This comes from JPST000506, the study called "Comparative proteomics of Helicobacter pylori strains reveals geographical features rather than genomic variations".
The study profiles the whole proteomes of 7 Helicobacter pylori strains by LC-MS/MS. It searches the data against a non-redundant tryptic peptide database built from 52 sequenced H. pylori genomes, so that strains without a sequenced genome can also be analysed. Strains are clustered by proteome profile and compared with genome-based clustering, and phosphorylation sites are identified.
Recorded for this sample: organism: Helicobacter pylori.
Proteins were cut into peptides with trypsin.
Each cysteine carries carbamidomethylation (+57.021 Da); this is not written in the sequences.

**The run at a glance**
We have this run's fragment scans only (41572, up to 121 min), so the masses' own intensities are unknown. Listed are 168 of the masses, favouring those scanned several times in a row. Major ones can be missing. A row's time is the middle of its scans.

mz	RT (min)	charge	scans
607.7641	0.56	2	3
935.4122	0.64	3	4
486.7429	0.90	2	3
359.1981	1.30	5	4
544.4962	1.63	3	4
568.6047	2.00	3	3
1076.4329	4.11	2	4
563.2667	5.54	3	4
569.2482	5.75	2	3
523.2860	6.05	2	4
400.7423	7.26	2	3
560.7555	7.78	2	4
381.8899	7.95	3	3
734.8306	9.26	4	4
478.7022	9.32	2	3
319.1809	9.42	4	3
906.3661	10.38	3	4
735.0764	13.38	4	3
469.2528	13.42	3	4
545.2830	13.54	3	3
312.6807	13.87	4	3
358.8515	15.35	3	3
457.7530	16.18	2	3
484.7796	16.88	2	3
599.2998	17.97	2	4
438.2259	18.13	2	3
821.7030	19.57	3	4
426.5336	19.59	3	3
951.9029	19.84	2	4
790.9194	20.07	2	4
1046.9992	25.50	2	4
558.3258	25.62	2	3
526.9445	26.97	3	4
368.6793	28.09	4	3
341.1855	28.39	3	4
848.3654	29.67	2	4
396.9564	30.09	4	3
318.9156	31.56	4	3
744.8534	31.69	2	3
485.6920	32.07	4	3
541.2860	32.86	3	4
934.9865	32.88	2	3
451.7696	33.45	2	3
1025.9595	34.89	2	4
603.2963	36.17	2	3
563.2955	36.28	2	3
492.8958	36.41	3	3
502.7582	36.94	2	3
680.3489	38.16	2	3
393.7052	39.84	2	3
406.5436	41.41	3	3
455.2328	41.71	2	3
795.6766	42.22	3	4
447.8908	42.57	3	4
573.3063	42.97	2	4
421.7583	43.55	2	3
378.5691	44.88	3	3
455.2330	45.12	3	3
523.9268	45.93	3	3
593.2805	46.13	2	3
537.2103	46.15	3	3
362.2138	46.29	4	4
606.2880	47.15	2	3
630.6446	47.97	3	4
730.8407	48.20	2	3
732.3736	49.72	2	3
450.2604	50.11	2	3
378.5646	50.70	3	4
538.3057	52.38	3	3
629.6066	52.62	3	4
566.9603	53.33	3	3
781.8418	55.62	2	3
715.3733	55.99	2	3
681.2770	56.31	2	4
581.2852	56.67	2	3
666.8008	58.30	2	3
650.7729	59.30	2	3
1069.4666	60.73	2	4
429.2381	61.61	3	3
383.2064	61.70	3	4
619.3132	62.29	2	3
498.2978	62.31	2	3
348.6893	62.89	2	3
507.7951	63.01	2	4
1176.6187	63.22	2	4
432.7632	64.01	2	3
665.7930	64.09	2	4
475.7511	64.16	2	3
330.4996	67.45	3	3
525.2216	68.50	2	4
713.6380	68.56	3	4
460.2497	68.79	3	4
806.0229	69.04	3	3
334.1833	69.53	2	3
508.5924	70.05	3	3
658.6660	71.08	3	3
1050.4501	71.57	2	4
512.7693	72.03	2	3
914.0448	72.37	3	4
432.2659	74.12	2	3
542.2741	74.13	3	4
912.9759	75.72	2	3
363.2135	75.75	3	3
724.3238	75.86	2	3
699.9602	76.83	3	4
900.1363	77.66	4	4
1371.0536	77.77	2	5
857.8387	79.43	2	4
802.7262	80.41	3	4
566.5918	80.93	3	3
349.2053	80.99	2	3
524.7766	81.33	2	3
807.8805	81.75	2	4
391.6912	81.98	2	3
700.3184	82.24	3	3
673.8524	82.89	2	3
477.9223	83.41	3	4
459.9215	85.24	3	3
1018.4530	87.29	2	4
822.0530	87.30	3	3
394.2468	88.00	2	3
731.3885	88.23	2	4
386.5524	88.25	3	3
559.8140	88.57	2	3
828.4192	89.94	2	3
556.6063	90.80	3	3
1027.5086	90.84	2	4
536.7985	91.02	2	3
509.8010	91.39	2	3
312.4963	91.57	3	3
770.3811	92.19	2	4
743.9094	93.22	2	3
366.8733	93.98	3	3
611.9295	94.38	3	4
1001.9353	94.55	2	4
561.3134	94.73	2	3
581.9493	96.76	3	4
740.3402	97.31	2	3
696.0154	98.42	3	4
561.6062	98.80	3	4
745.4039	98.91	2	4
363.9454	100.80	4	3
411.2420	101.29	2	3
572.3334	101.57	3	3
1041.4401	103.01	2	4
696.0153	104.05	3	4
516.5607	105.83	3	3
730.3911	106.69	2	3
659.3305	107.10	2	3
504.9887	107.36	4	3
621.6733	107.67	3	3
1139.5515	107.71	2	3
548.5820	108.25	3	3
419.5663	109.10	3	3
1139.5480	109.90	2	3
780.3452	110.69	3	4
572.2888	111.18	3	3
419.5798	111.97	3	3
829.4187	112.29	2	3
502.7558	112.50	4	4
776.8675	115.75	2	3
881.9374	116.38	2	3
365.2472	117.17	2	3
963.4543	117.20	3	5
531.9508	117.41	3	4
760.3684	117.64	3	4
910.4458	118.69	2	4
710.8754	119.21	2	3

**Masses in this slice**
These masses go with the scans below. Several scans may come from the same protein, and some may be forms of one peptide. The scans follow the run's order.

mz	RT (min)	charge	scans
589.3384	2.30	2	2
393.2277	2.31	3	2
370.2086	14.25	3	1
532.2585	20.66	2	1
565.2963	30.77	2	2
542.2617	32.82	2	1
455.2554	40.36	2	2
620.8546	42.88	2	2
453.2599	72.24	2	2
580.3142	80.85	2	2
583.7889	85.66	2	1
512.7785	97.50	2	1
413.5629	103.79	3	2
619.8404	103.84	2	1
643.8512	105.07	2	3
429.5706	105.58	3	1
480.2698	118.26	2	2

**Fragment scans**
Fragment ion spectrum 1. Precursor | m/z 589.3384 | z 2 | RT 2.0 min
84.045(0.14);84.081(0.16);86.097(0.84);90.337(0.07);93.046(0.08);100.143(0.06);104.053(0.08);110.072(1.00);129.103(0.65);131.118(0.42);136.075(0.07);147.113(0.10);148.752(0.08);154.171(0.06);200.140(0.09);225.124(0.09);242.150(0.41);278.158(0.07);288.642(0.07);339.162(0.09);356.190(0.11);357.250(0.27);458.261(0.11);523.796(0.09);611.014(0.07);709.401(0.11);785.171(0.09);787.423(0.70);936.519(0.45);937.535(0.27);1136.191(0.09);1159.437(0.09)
Leading candidate: LQNITNHPLK 0.99
Source protein: Outer membrane protein (HGK51_05195, A0ABD7CDV8)
Peaks accounted for:
  110.072 H immonium
  86.097 L/I immonium
  129.103 y1-H2O
  936.519 y8
  242.150 b2
  357.250 y3
  84.081 K-NH3 immonium
  84.045 Q-NH3 immonium
  709.401 y6
  356.190 b3
  147.113 y1
  339.162 b3-NH3
  225.124 b2-NH3
  523.796 y9-H2O 2+

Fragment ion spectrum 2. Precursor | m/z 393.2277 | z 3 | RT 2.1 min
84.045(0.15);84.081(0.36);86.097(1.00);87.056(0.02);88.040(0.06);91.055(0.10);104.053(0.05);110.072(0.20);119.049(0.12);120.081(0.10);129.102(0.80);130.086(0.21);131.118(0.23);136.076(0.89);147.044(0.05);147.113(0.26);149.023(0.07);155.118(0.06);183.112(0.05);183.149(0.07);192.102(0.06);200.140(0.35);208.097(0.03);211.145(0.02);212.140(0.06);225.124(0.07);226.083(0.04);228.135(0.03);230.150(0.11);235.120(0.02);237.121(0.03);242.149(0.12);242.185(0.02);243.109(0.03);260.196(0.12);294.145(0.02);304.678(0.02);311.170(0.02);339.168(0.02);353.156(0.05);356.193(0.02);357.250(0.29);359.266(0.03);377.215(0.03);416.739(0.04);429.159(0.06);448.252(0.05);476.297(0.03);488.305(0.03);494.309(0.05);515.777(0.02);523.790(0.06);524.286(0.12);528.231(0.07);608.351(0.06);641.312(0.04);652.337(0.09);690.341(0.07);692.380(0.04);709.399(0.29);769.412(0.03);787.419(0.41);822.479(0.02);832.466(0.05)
Same neutral mass as scan 1, at another charge and at about the same time. Recurring here: scan 1's b2, b3, y1, y3 and y6.
Leading candidate: LQNITNHPLK 0.99
Source protein: Outer membrane protein (HGK51_05195, A0ABD7CDV8)
Peaks accounted for:
  86.097 L/I immonium
  129.102 y1-H2O
  84.081 K-NH3 immonium
  709.399 y6
  357.250 y3
  147.113 y1
  130.086 y1-NH3
  110.072 H immonium
  84.045 Q-NH3 immonium
  242.149 b2
  524.286 y9-NH3 2+
  260.196 y2
  225.124 b2-NH3
  608.351 y5
  523.790 y9-H2O 2+
  353.156 internal-TNH
  494.309 y4
  476.297 y4-H2O
  339.168 b3-NH3
  356.193 b3
  242.185 y2-H2O
  822.479 y7
  304.678 y5 2+
  87.056 N immonium

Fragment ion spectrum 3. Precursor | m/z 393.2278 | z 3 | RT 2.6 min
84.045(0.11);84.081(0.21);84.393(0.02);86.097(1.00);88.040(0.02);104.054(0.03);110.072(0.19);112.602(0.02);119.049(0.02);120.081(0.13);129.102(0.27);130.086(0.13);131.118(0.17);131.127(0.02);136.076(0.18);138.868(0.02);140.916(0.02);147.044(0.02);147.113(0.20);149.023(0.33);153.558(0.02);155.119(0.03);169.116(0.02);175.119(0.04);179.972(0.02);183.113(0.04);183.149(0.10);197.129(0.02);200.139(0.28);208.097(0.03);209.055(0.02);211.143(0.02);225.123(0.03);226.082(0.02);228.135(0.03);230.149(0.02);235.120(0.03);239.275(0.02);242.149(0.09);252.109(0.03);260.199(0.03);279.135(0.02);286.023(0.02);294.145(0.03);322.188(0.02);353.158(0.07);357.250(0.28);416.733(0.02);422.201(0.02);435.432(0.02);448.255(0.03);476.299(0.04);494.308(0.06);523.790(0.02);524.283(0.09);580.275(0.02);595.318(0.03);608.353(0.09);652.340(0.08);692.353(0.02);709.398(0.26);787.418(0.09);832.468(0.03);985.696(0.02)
Same precursor as scan 2. Shared peaks include that scan's b2, y1, y2, y3, y4, y5 and y6.
Leading candidate: LQNITNHPLK 0.99
Source protein: Outer membrane protein (HGK51_05195, A0ABD7CDV8)
Peaks accounted for:
  86.097 L/I immonium
  200.139 internal-NI-CO
  357.250 y3
  129.102 y1-H2O
  709.398 y6
  84.081 K-NH3 immonium
  147.113 y1
  110.072 H immonium
  130.086 y1-NH3
  84.045 Q-NH3 immonium
  183.149 internal-PL-CO
  242.149 b2
  524.283 y9-NH3 2+
  608.353 y5
  353.158 internal-TNH
  494.308 y4
  476.299 y4-H2O
  252.109 internal-NH
  225.123 b2-NH3
  260.199 y2
  228.135 internal-NI
  235.120 internal-HP
  211.143 internal-PL
  523.790 y9-H2O 2+

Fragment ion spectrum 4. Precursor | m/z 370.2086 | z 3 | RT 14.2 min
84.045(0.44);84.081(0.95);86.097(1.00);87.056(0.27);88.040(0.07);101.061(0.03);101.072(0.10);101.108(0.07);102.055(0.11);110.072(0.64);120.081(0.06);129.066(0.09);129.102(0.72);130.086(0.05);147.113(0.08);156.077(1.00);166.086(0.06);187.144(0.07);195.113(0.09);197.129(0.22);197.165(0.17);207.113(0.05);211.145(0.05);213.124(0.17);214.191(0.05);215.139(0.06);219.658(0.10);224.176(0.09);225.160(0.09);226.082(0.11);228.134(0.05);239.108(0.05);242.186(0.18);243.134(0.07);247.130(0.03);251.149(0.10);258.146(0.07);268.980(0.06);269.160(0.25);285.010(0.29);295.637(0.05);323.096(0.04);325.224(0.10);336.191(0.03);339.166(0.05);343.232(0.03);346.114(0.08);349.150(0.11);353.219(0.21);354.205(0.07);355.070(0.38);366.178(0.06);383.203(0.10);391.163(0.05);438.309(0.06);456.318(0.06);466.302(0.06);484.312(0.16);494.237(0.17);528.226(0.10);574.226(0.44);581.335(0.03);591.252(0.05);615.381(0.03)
Leading candidate: KIELNQNLH 0.99
Source protein: 2,3,4,5-tetrahydropyridine-2,6-dicarboxylate N-succinyltransferase (dapD, O25343)
Peaks accounted for:
  156.077 y1
  86.097 L/I immonium
  84.081 K-NH3 immonium
  110.072 H immonium
  84.045 E-H2O immonium
  87.056 N immonium
  269.160 y2
  353.219 b3-H2O
  242.186 b2
  494.237 y4-NH3
  484.312 b4
  102.055 E immonium
  101.072 Q immonium
  251.149 y2-H2O
  383.203 y3
  225.160 b2-NH3
  224.176 b2-H2O
  101.108 a1
  354.205 b3-NH3
  456.318 a4
  366.178 y3-NH3
  466.302 b4-H2O
  214.191 a2
  343.232 a3
  581.335 b5-NH3

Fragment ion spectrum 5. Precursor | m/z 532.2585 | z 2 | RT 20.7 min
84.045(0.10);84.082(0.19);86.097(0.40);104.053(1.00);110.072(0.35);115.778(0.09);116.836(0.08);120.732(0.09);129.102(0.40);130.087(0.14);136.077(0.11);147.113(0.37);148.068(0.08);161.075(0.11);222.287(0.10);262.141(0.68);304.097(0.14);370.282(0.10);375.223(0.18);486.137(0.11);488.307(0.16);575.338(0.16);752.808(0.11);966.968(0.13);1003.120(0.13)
Leading candidate: MGDNASLIDK 0.99
Source protein: Putative glucose/galactose transporter (gluP, O25788)
Peaks accounted for:
  104.053 M immonium
  262.141 y2
  129.102 y1-H2O
  86.097 L/I immonium
  147.113 y1
  84.082 K-NH3 immonium
  375.223 y3
  488.307 y4
  575.338 y5
  130.087 y1-NH3
  304.097 b3
  161.075 a2

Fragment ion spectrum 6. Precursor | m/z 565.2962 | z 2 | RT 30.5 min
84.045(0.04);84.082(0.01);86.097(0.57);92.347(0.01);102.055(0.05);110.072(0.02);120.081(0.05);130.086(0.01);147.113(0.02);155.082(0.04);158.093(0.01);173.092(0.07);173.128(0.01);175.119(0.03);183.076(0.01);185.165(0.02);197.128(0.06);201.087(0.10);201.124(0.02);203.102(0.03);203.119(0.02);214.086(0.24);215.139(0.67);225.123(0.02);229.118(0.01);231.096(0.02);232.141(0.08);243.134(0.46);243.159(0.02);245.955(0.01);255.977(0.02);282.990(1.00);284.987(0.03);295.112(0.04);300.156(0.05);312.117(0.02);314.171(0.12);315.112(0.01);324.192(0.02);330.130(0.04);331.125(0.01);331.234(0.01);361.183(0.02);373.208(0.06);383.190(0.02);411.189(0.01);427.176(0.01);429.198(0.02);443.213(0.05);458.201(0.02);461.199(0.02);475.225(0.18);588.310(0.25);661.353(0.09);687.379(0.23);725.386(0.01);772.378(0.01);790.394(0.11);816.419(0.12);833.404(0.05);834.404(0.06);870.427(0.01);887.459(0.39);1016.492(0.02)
Leading candidate: IEAEVINEGR 0.99
Source protein: Large ribosomal subunit protein bL21 (rplU, P56046)
Peaks accounted for:
  215.139 a2
  86.097 L/I immonium
  243.134 b2
  887.459 y8
  588.310 y5
  687.379 y6
  475.225 y4
  816.419 y7
  314.171 b3
  201.087 internal-EA
  232.141 y2
  173.092 internal-EA-CO
  443.213 b4
  300.156 internal-AEV
  102.055 E immonium
  330.130 internal-EAE
  84.045 E-H2O immonium
  175.119 y1
  429.198 internal-EAEV
  1016.492 y9
  312.117 internal-EAE-H2O
  201.124 internal-EV-CO
  361.183 y3
  458.201 y4-NH3
  225.123 b2-H2O
  229.118 internal-EV
  183.076 internal-EA-H2O
  870.427 y8-NH3
  158.093 y1-NH3

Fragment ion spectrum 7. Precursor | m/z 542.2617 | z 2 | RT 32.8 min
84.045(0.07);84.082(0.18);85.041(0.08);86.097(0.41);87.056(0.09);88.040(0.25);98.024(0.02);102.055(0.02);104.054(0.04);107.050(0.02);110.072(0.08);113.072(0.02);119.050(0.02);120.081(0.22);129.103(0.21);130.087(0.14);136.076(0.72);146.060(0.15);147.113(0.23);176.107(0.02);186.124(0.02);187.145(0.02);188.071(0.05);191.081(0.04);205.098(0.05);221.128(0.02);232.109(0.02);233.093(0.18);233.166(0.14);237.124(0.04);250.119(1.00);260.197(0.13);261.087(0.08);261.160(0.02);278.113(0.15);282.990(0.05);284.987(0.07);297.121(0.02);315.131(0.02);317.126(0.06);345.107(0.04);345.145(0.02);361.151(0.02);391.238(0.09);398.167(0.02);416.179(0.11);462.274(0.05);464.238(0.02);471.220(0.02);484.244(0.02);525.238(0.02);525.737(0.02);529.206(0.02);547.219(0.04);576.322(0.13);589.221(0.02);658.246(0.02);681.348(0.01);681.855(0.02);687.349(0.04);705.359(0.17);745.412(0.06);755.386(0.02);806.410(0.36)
Leading candidate: NYTENAMLK 0.99
Source protein: Restriction endonuclease (HG562_01820, A0AAE7PLY7)
Peaks accounted for:
  250.119 a2
  136.076 Y immonium
  86.097 L/I immonium
  806.410 y7
  147.113 y1
  129.103 y1-H2O
  84.082 K-NH3 immonium
  705.359 y6
  278.113 b2
  130.087 y1-NH3
  260.197 y2
  576.322 y5
  416.179 internal-TENA
  87.056 a1
  391.238 y3
  261.087 b2-NH3
  84.045 E-H2O immonium
  317.126 internal-NAM
  462.274 y4
  104.054 M immonium
  687.349 y6-H2O
  315.131 internal-ENA
  297.121 internal-ENA-H2O
  102.055 E immonium
  361.151 b3-H2O

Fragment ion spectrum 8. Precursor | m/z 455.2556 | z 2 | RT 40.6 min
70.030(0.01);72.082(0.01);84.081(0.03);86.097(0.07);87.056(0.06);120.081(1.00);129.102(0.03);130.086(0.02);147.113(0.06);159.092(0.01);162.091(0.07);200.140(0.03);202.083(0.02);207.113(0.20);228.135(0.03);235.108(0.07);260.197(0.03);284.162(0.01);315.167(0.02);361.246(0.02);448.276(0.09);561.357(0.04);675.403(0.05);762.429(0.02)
Leading candidate: FSNISTLK 0.99
Source protein: Outer membrane protein (HGK51_05195, A0ABD7CDV8)
Peaks accounted for:
  120.081 F immonium
  207.113 a2
  448.276 y4
  235.108 b2
  86.097 L/I immonium
  147.113 y1
  87.056 N immonium
  675.403 y6
  561.357 y5
  260.197 y2
  129.102 y1-H2O
  200.140 internal-NI-CO
  228.135 internal-NI
  84.081 K-NH3 immonium
  202.083 internal-SN
  130.086 y1-NH3
  361.246 y3
  762.429 y7
  315.167 internal-SNI

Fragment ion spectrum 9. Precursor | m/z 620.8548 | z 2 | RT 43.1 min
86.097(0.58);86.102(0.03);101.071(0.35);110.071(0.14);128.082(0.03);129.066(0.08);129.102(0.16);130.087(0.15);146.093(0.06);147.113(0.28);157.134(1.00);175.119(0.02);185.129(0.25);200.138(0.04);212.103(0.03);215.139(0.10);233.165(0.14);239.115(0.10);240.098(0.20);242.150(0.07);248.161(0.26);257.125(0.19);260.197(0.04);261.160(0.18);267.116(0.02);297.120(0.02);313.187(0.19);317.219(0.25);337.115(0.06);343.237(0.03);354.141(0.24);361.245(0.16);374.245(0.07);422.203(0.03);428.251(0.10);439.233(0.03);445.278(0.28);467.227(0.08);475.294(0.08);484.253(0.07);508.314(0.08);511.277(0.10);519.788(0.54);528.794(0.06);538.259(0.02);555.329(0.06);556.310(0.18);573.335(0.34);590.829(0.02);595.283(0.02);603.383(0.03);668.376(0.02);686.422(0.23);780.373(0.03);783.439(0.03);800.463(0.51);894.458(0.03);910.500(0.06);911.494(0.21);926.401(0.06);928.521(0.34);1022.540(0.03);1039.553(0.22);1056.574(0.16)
Leading candidate: AIQQNLQQGLK 0.99
Source protein: Outer membrane protein (HGK51_05195, A0ABD7CDV8)
Peaks accounted for:
  157.134 a2
  86.097 L/I immonium
  800.463 y7
  101.071 Q immonium
  573.335 y5
  928.521 y8
  147.113 y1
  445.278 y4
  317.219 y3
  185.129 b2
  686.422 y6
  1039.553 y9-NH3
  911.494 y8-NH3
  257.125 internal-QQ
  313.187 b3
  556.310 y5-NH3
  129.102 y1-H2O
  1056.574 y9
  130.087 y1-NH3
  428.251 y4-NH3
  484.253 internal-IQQN
  242.150 internal-IQ
  528.794 y9 2+
  260.197 y2
  783.439 y7-NH3
  538.259 b5-NH3
  668.376 b6

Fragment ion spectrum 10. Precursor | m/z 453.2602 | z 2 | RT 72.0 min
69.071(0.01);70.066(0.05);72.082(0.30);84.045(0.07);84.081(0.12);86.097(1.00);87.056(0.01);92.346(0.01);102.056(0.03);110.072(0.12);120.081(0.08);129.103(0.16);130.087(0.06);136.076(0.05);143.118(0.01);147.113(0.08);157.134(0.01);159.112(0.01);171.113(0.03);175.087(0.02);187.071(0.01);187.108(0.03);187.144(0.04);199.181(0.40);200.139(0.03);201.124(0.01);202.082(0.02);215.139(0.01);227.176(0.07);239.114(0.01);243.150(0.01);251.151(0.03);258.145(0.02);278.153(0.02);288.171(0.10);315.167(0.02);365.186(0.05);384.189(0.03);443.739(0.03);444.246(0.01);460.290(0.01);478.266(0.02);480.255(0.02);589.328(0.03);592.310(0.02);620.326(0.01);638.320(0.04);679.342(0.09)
Leading candidate: LLSNLSMK 0.99
Source protein: a variant or close relative of Outer membrane protein (HGK51_05195, A0ABD7CDV8)
Peaks accounted for:
  86.097 L/I immonium
  199.181 a2
  129.103 y1-H2O
  84.081 K-NH3 immonium
  679.342 y6
  147.113 y1
  227.176 b2
  130.087 y1-NH3
  365.186 y3
  278.153 y2
  202.082 internal-SN
  478.266 y4
  315.167 internal-LSN
  592.310 y5
  87.056 N immonium
  201.124 internal-LS

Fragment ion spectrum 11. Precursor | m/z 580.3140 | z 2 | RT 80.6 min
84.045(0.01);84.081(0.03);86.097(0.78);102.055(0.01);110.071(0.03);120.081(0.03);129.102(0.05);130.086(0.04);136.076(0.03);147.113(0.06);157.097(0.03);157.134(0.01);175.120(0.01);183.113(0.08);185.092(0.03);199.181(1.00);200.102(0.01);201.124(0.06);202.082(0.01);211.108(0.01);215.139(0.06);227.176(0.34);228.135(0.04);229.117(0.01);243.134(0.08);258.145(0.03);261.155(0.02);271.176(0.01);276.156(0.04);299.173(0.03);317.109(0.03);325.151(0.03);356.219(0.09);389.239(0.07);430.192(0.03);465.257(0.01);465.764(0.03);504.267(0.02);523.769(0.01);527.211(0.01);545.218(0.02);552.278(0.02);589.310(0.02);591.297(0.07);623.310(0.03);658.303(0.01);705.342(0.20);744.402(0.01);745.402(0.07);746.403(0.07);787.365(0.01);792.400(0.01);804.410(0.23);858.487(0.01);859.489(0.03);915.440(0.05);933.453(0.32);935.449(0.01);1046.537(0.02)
Leading candidate: LLEVNSDLEK 0.99
Source protein: a variant or close relative of 2,3,4,5-tetrahydropyridine-2,6-dicarboxylate N-succinyltransferase (dapD, O25343)
Peaks accounted for:
  199.181 a2
  86.097 L/I immonium
  227.176 b2
  933.453 y8
  804.410 y7
  705.342 y6
  356.219 b3
  243.134 internal-LE
  591.297 y5
  389.239 y3
  201.124 internal-EV-CO
  215.139 internal-LE-CO
  147.113 y1
  915.440 y8-H2O
  129.102 y1-H2O
  130.086 y1-NH3
  276.156 y2
  258.145 y2-H2O
  317.109 internal-NSD
  84.081 K-NH3 immonium
  430.192 internal-EVNS
  1046.537 y9
  504.267 y4
  84.045 E-H2O immonium
  202.082 internal-NS
  229.117 internal-EV
  102.055 E immonium
  211.108 internal-EV-H2O
  523.769 y9 2+

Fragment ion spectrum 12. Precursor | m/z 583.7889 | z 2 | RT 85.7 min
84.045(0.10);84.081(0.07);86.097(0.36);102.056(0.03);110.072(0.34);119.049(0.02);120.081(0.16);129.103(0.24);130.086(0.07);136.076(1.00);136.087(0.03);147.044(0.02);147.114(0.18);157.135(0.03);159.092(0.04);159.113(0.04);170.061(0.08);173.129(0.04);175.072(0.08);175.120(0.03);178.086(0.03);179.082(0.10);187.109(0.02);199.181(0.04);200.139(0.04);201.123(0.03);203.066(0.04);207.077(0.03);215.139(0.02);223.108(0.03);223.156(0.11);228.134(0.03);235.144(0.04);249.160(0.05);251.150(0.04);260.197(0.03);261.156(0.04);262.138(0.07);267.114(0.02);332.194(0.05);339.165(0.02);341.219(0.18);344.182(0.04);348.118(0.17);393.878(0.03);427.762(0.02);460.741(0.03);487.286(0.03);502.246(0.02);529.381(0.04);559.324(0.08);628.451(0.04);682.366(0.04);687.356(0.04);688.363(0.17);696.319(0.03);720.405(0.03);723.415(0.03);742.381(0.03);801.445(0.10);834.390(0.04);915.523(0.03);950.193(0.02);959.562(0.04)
Leading candidate: DSYIENIANK 0.99
Source protein: Restriction endonuclease (HG562_01820, A0AAE7PLY7)
Peaks accounted for:
  136.076 Y immonium
  86.097 L/I immonium
  129.103 y1-H2O
  147.114 y1
  688.363 y6
  348.118 b3-H2O
  84.045 E-H2O immonium
  801.445 y7
  175.072 a2
  559.324 y5
  84.081 K-NH3 immonium
  130.086 y1-NH3
  332.194 y3
  203.066 b2
  200.139 internal-NI-CO
  261.156 y2
  102.056 E immonium
  228.134 internal-NI

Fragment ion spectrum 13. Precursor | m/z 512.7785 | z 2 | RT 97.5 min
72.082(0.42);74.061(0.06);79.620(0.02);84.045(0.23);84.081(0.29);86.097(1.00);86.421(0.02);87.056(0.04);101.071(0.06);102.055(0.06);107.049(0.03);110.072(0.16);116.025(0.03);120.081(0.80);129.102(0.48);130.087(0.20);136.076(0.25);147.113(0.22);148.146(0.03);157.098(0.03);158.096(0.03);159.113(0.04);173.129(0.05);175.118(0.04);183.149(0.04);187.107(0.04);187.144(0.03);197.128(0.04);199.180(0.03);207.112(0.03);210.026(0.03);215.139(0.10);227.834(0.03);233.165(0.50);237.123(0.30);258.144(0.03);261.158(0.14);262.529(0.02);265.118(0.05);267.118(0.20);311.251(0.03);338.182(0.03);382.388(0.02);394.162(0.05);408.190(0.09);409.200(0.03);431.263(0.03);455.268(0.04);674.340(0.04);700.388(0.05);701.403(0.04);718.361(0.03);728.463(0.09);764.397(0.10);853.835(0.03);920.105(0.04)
Leading candidate: FLGSVLM[+15.9949]NK 0.90
Source protein: Putative glucose/galactose transporter (gluP, O25788)
Peaks accounted for:
  86.097 L/I immonium
  120.081 F immonium
  233.165 a2
  129.102 y1-H2O
  72.082 V immonium
  84.081 K-NH3 immonium
  147.113 y1
  130.087 y1-NH3
  261.158 b2
  764.397 b7
  408.190 y3
  159.113 internal-SV-CO
  187.107 internal-SV
  87.056 N immonium
  258.144 internal-LGS

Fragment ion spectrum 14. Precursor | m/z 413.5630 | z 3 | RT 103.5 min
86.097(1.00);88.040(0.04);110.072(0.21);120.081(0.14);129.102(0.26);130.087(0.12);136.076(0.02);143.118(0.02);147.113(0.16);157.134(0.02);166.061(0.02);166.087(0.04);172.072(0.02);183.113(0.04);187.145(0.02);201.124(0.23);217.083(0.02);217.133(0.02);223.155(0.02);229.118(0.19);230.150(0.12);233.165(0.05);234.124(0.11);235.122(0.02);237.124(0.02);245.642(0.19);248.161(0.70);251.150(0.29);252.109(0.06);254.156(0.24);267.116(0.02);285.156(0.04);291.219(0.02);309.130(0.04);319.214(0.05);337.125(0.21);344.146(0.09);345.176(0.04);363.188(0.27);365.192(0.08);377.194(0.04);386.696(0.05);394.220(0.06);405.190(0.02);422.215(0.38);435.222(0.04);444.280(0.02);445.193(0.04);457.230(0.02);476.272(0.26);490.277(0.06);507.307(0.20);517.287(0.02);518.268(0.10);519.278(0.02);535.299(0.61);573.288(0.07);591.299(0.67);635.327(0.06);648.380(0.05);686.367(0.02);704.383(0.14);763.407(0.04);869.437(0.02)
Leading candidate: IHNGLLDLN[+0.9840]TK 0.99
Source protein: Outer membrane protein (HGK51_05195, A0ABD7CDV8)
Peaks accounted for:
  86.097 L/I immonium
  248.161 y2
  591.299 y5
  535.299 b5
  422.215 b4
  251.150 b2
  363.188 y3
  476.272 y4
  129.102 y1-H2O
  201.124 internal-LD-CO
  110.072 H immonium
  507.307 a5
  229.118 internal-LD
  147.113 y1
  704.383 y6
  130.087 y1-NH3
  230.150 y2-H2O
  518.268 b5-NH3
  344.146 internal-DLN[+0.9840]
  365.192 b3
  573.288 y5-H2O
  394.220 a4
  252.109 internal-HN
  648.380 b6
  345.176 y3-H2O
  445.193 internal-DLN[+0.9840]T
  763.407 b7
  88.040 D immonium
  309.130 internal-HNG
  285.156 internal-NGL
  172.072 internal-NG
  686.367 y6-H2O
  517.287 b5-H2O
  217.083 internal-N[+0.9840]T
  457.230 internal-LDLN[+0.9840]
  223.155 a2
  405.190 b4-NH3

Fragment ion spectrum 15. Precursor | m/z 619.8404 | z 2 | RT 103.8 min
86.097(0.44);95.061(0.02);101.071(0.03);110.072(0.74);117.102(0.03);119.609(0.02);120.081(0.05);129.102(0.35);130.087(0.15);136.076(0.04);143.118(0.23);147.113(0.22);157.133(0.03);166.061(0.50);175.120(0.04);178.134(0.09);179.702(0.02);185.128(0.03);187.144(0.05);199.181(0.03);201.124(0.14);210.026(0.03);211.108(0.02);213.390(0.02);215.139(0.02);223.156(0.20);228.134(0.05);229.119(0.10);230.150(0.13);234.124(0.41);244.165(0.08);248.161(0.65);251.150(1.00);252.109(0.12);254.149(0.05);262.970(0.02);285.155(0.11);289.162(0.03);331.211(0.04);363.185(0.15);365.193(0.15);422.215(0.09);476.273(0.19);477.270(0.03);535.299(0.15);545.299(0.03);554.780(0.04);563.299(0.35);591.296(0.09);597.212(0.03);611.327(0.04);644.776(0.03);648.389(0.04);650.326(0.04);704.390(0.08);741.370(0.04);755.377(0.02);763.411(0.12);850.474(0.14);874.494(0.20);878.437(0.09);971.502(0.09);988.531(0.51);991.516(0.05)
Same neutral mass as scan 14, at another charge and at about the same time. Recurring here: scan 14's b6, b7, y1, y2, y3, y4, y5 and y6.
Leading candidate: IHNGLLDLN[+0.9840]TK 0.99
Source protein: Outer membrane protein (HGK51_05195, A0ABD7CDV8)
Peaks accounted for:
  251.150 b2
  110.072 H immonium
  248.161 y2
  988.531 y9
  86.097 L/I immonium
  563.299 y10 2+
  129.102 y1-H2O
  147.113 y1
  874.494 y8
  223.156 a2
  476.273 y4
  363.185 y3
  535.299 b5
  365.193 b3
  130.087 y1-NH3
  201.124 internal-LD-CO
  230.150 y2-H2O
  252.109 internal-HN
  763.411 b7
  285.155 internal-NGL
  229.119 internal-LD
  591.296 y5
  422.215 b4
  971.502 y9-NH3
  704.390 y6
  991.516 b9
  554.780 y10-NH3 2+
  648.389 b6
  611.327 prec-NH3 2+

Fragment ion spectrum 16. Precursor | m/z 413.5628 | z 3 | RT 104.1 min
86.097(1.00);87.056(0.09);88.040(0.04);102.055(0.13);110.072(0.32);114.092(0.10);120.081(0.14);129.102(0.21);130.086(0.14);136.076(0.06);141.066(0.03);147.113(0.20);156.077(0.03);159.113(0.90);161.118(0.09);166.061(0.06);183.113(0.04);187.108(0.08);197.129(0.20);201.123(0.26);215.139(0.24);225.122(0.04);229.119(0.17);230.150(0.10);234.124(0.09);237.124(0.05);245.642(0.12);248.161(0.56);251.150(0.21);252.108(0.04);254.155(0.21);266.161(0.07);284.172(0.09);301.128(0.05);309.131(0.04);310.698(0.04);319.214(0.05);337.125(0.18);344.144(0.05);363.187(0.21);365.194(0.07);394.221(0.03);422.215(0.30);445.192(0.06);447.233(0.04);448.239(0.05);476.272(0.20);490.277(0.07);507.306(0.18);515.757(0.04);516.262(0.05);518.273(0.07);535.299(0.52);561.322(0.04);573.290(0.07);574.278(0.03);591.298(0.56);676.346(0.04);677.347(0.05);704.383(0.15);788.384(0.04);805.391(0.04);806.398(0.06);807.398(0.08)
Same neutral mass as scan 15, at another charge and at about the same time. Shared peaks include that scan's b4, b5, y1, y2, y3, y4, y5 and y6.
Leading candidate: IHNGLLDLN[+0.9840]TK 0.99
Source protein: Outer membrane protein (HGK51_05195, A0ABD7CDV8)
Peaks accounted for:
  86.097 L/I immonium
  248.161 y2
  591.298 y5
  535.299 b5
  110.072 H immonium
  422.215 b4
  201.123 internal-LD-CO
  251.150 b2
  129.102 y1-H2O
  363.187 y3
  476.272 y4
  147.113 y1
  507.306 a5
  229.119 internal-LD
  704.383 y6
  130.086 y1-NH3
  230.150 y2-H2O
  87.056 N immonium
  518.273 b5-NH3
  573.290 y5-H2O
  365.194 b3
  445.192 internal-DLN[+0.9840]T
  344.144 internal-DLN[+0.9840]
  88.040 D immonium
  309.131 internal-HNG
  252.108 internal-HN
  574.278 y5-NH3
  394.221 a4

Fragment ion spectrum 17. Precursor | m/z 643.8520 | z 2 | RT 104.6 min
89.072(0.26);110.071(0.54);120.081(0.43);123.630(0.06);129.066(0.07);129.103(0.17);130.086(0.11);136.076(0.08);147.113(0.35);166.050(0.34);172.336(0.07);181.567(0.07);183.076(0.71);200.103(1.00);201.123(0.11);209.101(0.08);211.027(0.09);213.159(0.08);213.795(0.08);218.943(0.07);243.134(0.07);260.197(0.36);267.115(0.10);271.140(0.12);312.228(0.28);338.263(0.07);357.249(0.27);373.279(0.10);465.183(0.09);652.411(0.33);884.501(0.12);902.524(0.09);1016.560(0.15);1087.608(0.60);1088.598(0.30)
Leading candidate: AQANDDSVLILK 0.99
Source protein: Outer membrane protein (HGK51_05195, A0ABD7CDV8)
Peaks accounted for:
  200.103 b2
  183.076 b2-NH3
  1087.608 y10
  260.197 y2
  147.113 y1
  129.103 y1-H2O
  1016.560 y9
  271.140 b3
  884.501 y8-H2O
  130.086 y1-NH3
  373.279 y3
  902.524 y8
  213.159 internal-VL

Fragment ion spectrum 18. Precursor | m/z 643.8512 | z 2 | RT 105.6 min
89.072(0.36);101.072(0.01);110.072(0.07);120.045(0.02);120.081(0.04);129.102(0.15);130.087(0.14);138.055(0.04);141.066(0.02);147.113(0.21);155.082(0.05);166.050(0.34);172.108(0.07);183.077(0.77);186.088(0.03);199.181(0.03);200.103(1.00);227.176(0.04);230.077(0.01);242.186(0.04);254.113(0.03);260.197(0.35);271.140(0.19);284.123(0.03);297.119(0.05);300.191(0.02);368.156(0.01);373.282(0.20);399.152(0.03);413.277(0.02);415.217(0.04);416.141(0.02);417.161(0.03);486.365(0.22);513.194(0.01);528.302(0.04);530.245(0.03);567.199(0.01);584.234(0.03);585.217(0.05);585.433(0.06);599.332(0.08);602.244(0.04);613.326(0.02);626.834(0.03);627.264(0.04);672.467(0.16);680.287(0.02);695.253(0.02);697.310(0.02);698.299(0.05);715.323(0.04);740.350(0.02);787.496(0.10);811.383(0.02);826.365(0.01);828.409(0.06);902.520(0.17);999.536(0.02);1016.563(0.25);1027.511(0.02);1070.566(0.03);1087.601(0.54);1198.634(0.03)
The same precursor as scan 17. The peaks in common include that scan's b2, b3, y1, y2, y3, y8, y9 and y10.
Leading candidate: AQANDDSVLILK 0.99
Source protein: Outer membrane protein (HGK51_05195, A0ABD7CDV8)
Peaks accounted for:
  200.103 b2
  183.077 b2-NH3
  1087.601 y10
  260.197 y2
  1016.563 y9
  486.365 y4
  147.113 y1
  373.282 y3
  271.140 b3
  902.520 y8
  672.467 y6
  129.102 y1-H2O
  130.087 y1-NH3
  787.496 y7
  599.332 y11-H2O 2+
  172.108 a2
  585.433 y5
  415.217 internal-DSVL
  227.176 internal-LI
  242.186 y2-H2O
  1070.566 y10-NH3
  199.181 internal-LI-CO
  417.161 internal-DDSV
  186.088 internal-AN
  254.113 b3-NH3
  1198.634 y11-NH3
  416.141 internal-ANDD
  1027.511 b10
  999.536 y9-NH3
  413.277 internal-SVLI
  300.191 internal-SVL
  101.072 Q immonium
  230.077 internal-ND
  368.156 b4-NH3

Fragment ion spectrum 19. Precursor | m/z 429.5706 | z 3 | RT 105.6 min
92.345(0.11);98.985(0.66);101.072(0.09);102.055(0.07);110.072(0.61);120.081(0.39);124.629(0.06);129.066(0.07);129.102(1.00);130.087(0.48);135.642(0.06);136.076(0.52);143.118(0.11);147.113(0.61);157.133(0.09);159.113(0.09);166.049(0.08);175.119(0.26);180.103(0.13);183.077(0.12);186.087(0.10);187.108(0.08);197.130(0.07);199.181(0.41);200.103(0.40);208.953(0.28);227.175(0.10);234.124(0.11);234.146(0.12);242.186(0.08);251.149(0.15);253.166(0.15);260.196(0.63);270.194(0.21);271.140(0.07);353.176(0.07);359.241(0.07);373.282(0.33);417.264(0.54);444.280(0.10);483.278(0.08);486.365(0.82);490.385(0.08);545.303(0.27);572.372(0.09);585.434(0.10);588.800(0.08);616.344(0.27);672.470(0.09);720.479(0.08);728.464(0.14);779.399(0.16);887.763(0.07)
The same neutral mass as scan 17, at another charge. Shared peaks include scan 17's b2, b3, y1, y2 and y3.
Leading candidate: AQANDDSVLILK 0.99
Source protein: Outer membrane protein (HGK51_05195, A0ABD7CDV8)
Peaks accounted for:
  129.102 y1-H2O
  486.365 y4
  260.196 y2
  147.113 y1
  130.087 y1-NH3
  200.103 b2
  373.282 y3
  183.077 b2-NH3
  585.434 y5
  672.470 y6
  101.072 Q immonium
  242.186 y2-H2O
  271.140 b3
Probably co-isolated: LM[+15.9949]LHYAGELAR (3+), giving y1 175.119, y3 359.241, y5 545.303, y6 616.344, y7 779.399

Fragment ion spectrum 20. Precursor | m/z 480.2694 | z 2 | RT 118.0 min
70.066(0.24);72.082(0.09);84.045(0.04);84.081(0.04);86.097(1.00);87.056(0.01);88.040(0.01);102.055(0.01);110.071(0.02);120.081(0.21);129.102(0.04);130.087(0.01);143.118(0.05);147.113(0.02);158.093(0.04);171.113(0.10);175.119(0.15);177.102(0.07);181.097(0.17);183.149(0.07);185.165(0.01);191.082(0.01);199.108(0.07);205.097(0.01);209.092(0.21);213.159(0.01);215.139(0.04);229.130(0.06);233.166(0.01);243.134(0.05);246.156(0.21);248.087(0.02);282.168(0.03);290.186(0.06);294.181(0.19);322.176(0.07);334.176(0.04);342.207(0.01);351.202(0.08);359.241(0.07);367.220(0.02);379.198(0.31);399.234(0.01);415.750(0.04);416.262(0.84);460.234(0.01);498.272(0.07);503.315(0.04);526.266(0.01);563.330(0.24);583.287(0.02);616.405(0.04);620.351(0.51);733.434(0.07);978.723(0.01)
Leading candidate: EPLGFGIAR 0.99
Source protein: 2,3,4,5-tetrahydropyridine-2,6-dicarboxylate N-succinyltransferase (dapD, O25343)
Peaks accounted for:
  86.097 L/I immonium
  416.262 y4
  620.351 y6
  379.198 b4-H2O
  70.066 P immonium
  563.330 y5
  120.081 F immonium
  209.092 b2-H2O
  246.156 y2
  175.119 y1
  171.113 internal-LG
  733.434 y7
  177.102 internal-GF-CO
  199.108 a2
  322.176 b3-H2O
  359.241 y3
  229.130 y2-NH3
  143.118 internal-LG-CO
  415.750 y8 2+
  84.045 E-H2O immonium
  158.093 y1-NH3
  282.168 y5 2+
  367.220 y7 2+
  583.287 b6-H2O
  102.055 a1
  399.234 y4-NH3
  526.266 b5-H2O
  205.097 internal-GF

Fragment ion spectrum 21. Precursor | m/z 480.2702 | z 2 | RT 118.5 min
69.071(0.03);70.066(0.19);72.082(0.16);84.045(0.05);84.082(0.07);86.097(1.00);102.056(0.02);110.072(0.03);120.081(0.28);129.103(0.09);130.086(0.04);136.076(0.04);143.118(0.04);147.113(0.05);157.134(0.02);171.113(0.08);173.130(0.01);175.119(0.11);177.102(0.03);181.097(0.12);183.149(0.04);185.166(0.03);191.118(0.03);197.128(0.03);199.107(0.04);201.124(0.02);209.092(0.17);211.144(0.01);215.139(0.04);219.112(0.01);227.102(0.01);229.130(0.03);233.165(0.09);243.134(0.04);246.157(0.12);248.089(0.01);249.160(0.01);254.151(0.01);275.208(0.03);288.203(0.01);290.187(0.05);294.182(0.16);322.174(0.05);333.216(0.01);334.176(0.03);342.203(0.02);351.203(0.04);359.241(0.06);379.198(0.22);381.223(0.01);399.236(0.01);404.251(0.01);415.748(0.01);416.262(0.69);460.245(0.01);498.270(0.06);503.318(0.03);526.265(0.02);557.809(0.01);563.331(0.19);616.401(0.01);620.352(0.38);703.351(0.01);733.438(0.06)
Same precursor as scan 20. Recurring here: that scan's y1, y2, y3, y4, y5, y6, y7 and y8 2+.
Leading candidate: EPLGFGIAR 0.99
Source protein: 2,3,4,5-tetrahydropyridine-2,6-dicarboxylate N-succinyltransferase (dapD, O25343)
Peaks accounted for:
  86.097 L/I immonium
  416.262 y4
  620.352 y6
  120.081 F immonium
  379.198 b4-H2O
  563.331 y5
  70.066 P immonium
  209.092 b2-H2O
  246.157 y2
  175.119 y1
  171.113 internal-LG
  359.241 y3
  733.438 y7
  322.174 b3-H2O
  84.045 E-H2O immonium
  143.118 internal-LG-CO
  183.149 internal-PL-CO
  199.107 a2
  229.130 y2-NH3
  102.056 a1
  526.265 b5-H2O
  211.144 internal-PL
  227.102 b2
  415.748 y8 2+
  399.236 y4-NH3
Probably co-isolated: RYASVGSVIVASVK (3+), giving y1 147.113, y3 333.216, y4 404.251, y5 503.318, y6 616.401

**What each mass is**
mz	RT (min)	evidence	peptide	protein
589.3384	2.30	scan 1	LQNITNHPLK	Outer membrane protein (A0ABD7CDV8)
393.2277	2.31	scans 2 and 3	LQNITNHPLK	Outer membrane protein (A0ABD7CDV8)
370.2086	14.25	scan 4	KIELNQNLH	dapD
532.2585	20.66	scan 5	MGDNASLIDK	gluP
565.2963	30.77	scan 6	IEAEVINEGR	rplU
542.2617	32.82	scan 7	NYTENAMLK	Restriction endonuclease (A0AAE7PLY7)
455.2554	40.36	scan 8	FSNISTLK	Outer membrane protein (A0ABD7CDV8)
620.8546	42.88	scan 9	AIQQNLQQGLK	Outer membrane protein (A0ABD7CDV8)
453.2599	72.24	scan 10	LLSNLSMK	a variant or close relative of Outer membrane protein (A0ABD7CDV8)
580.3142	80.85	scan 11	LLEVNSDLEK	a variant or close relative of dapD
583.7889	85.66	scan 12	DSYIENIANK	Restriction endonuclease (A0AAE7PLY7)
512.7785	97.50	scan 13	FLGSVLM[+15.9949]NK	gluP
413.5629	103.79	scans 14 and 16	IHNGLLDLN[+0.9840]TK	Outer membrane protein (A0ABD7CDV8)
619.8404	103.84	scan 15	IHNGLLDLN[+0.9840]TK	Outer membrane protein (A0ABD7CDV8)
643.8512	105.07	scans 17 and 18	AQANDDSVLILK	Outer membrane protein (A0ABD7CDV8)
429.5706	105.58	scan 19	AQANDDSVLILK	Outer membrane protein (A0ABD7CDV8)
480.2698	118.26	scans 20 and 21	EPLGFGIAR	dapD

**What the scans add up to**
- Scans 1, 2, 3, 8, 9, 10, 14, 15, 16, 17, 18 and 19: 6 peptides of Outer membrane protein (HGK51_05195, A0ABD7CDV8) or of its close relatives.
- Scans 4, 11, 20 and 21: 3 peptides of 2,3,4,5-tetrahydropyridine-2,6-dicarboxylate N-succinyltransferase (dapD, O25343) or of its close relatives.
- Scans 5 and 13: 2 peptides of Putative glucose/galactose transporter (gluP, O25788). These scans cover residues 164-173 and 277-285 of its 407 residues.
- Scans 7 and 12: 2 peptides of Restriction endonuclease (HG562_01820, A0AAE7PLY7). These scans cover residues 77-86 and 123-131 of its 230 residues.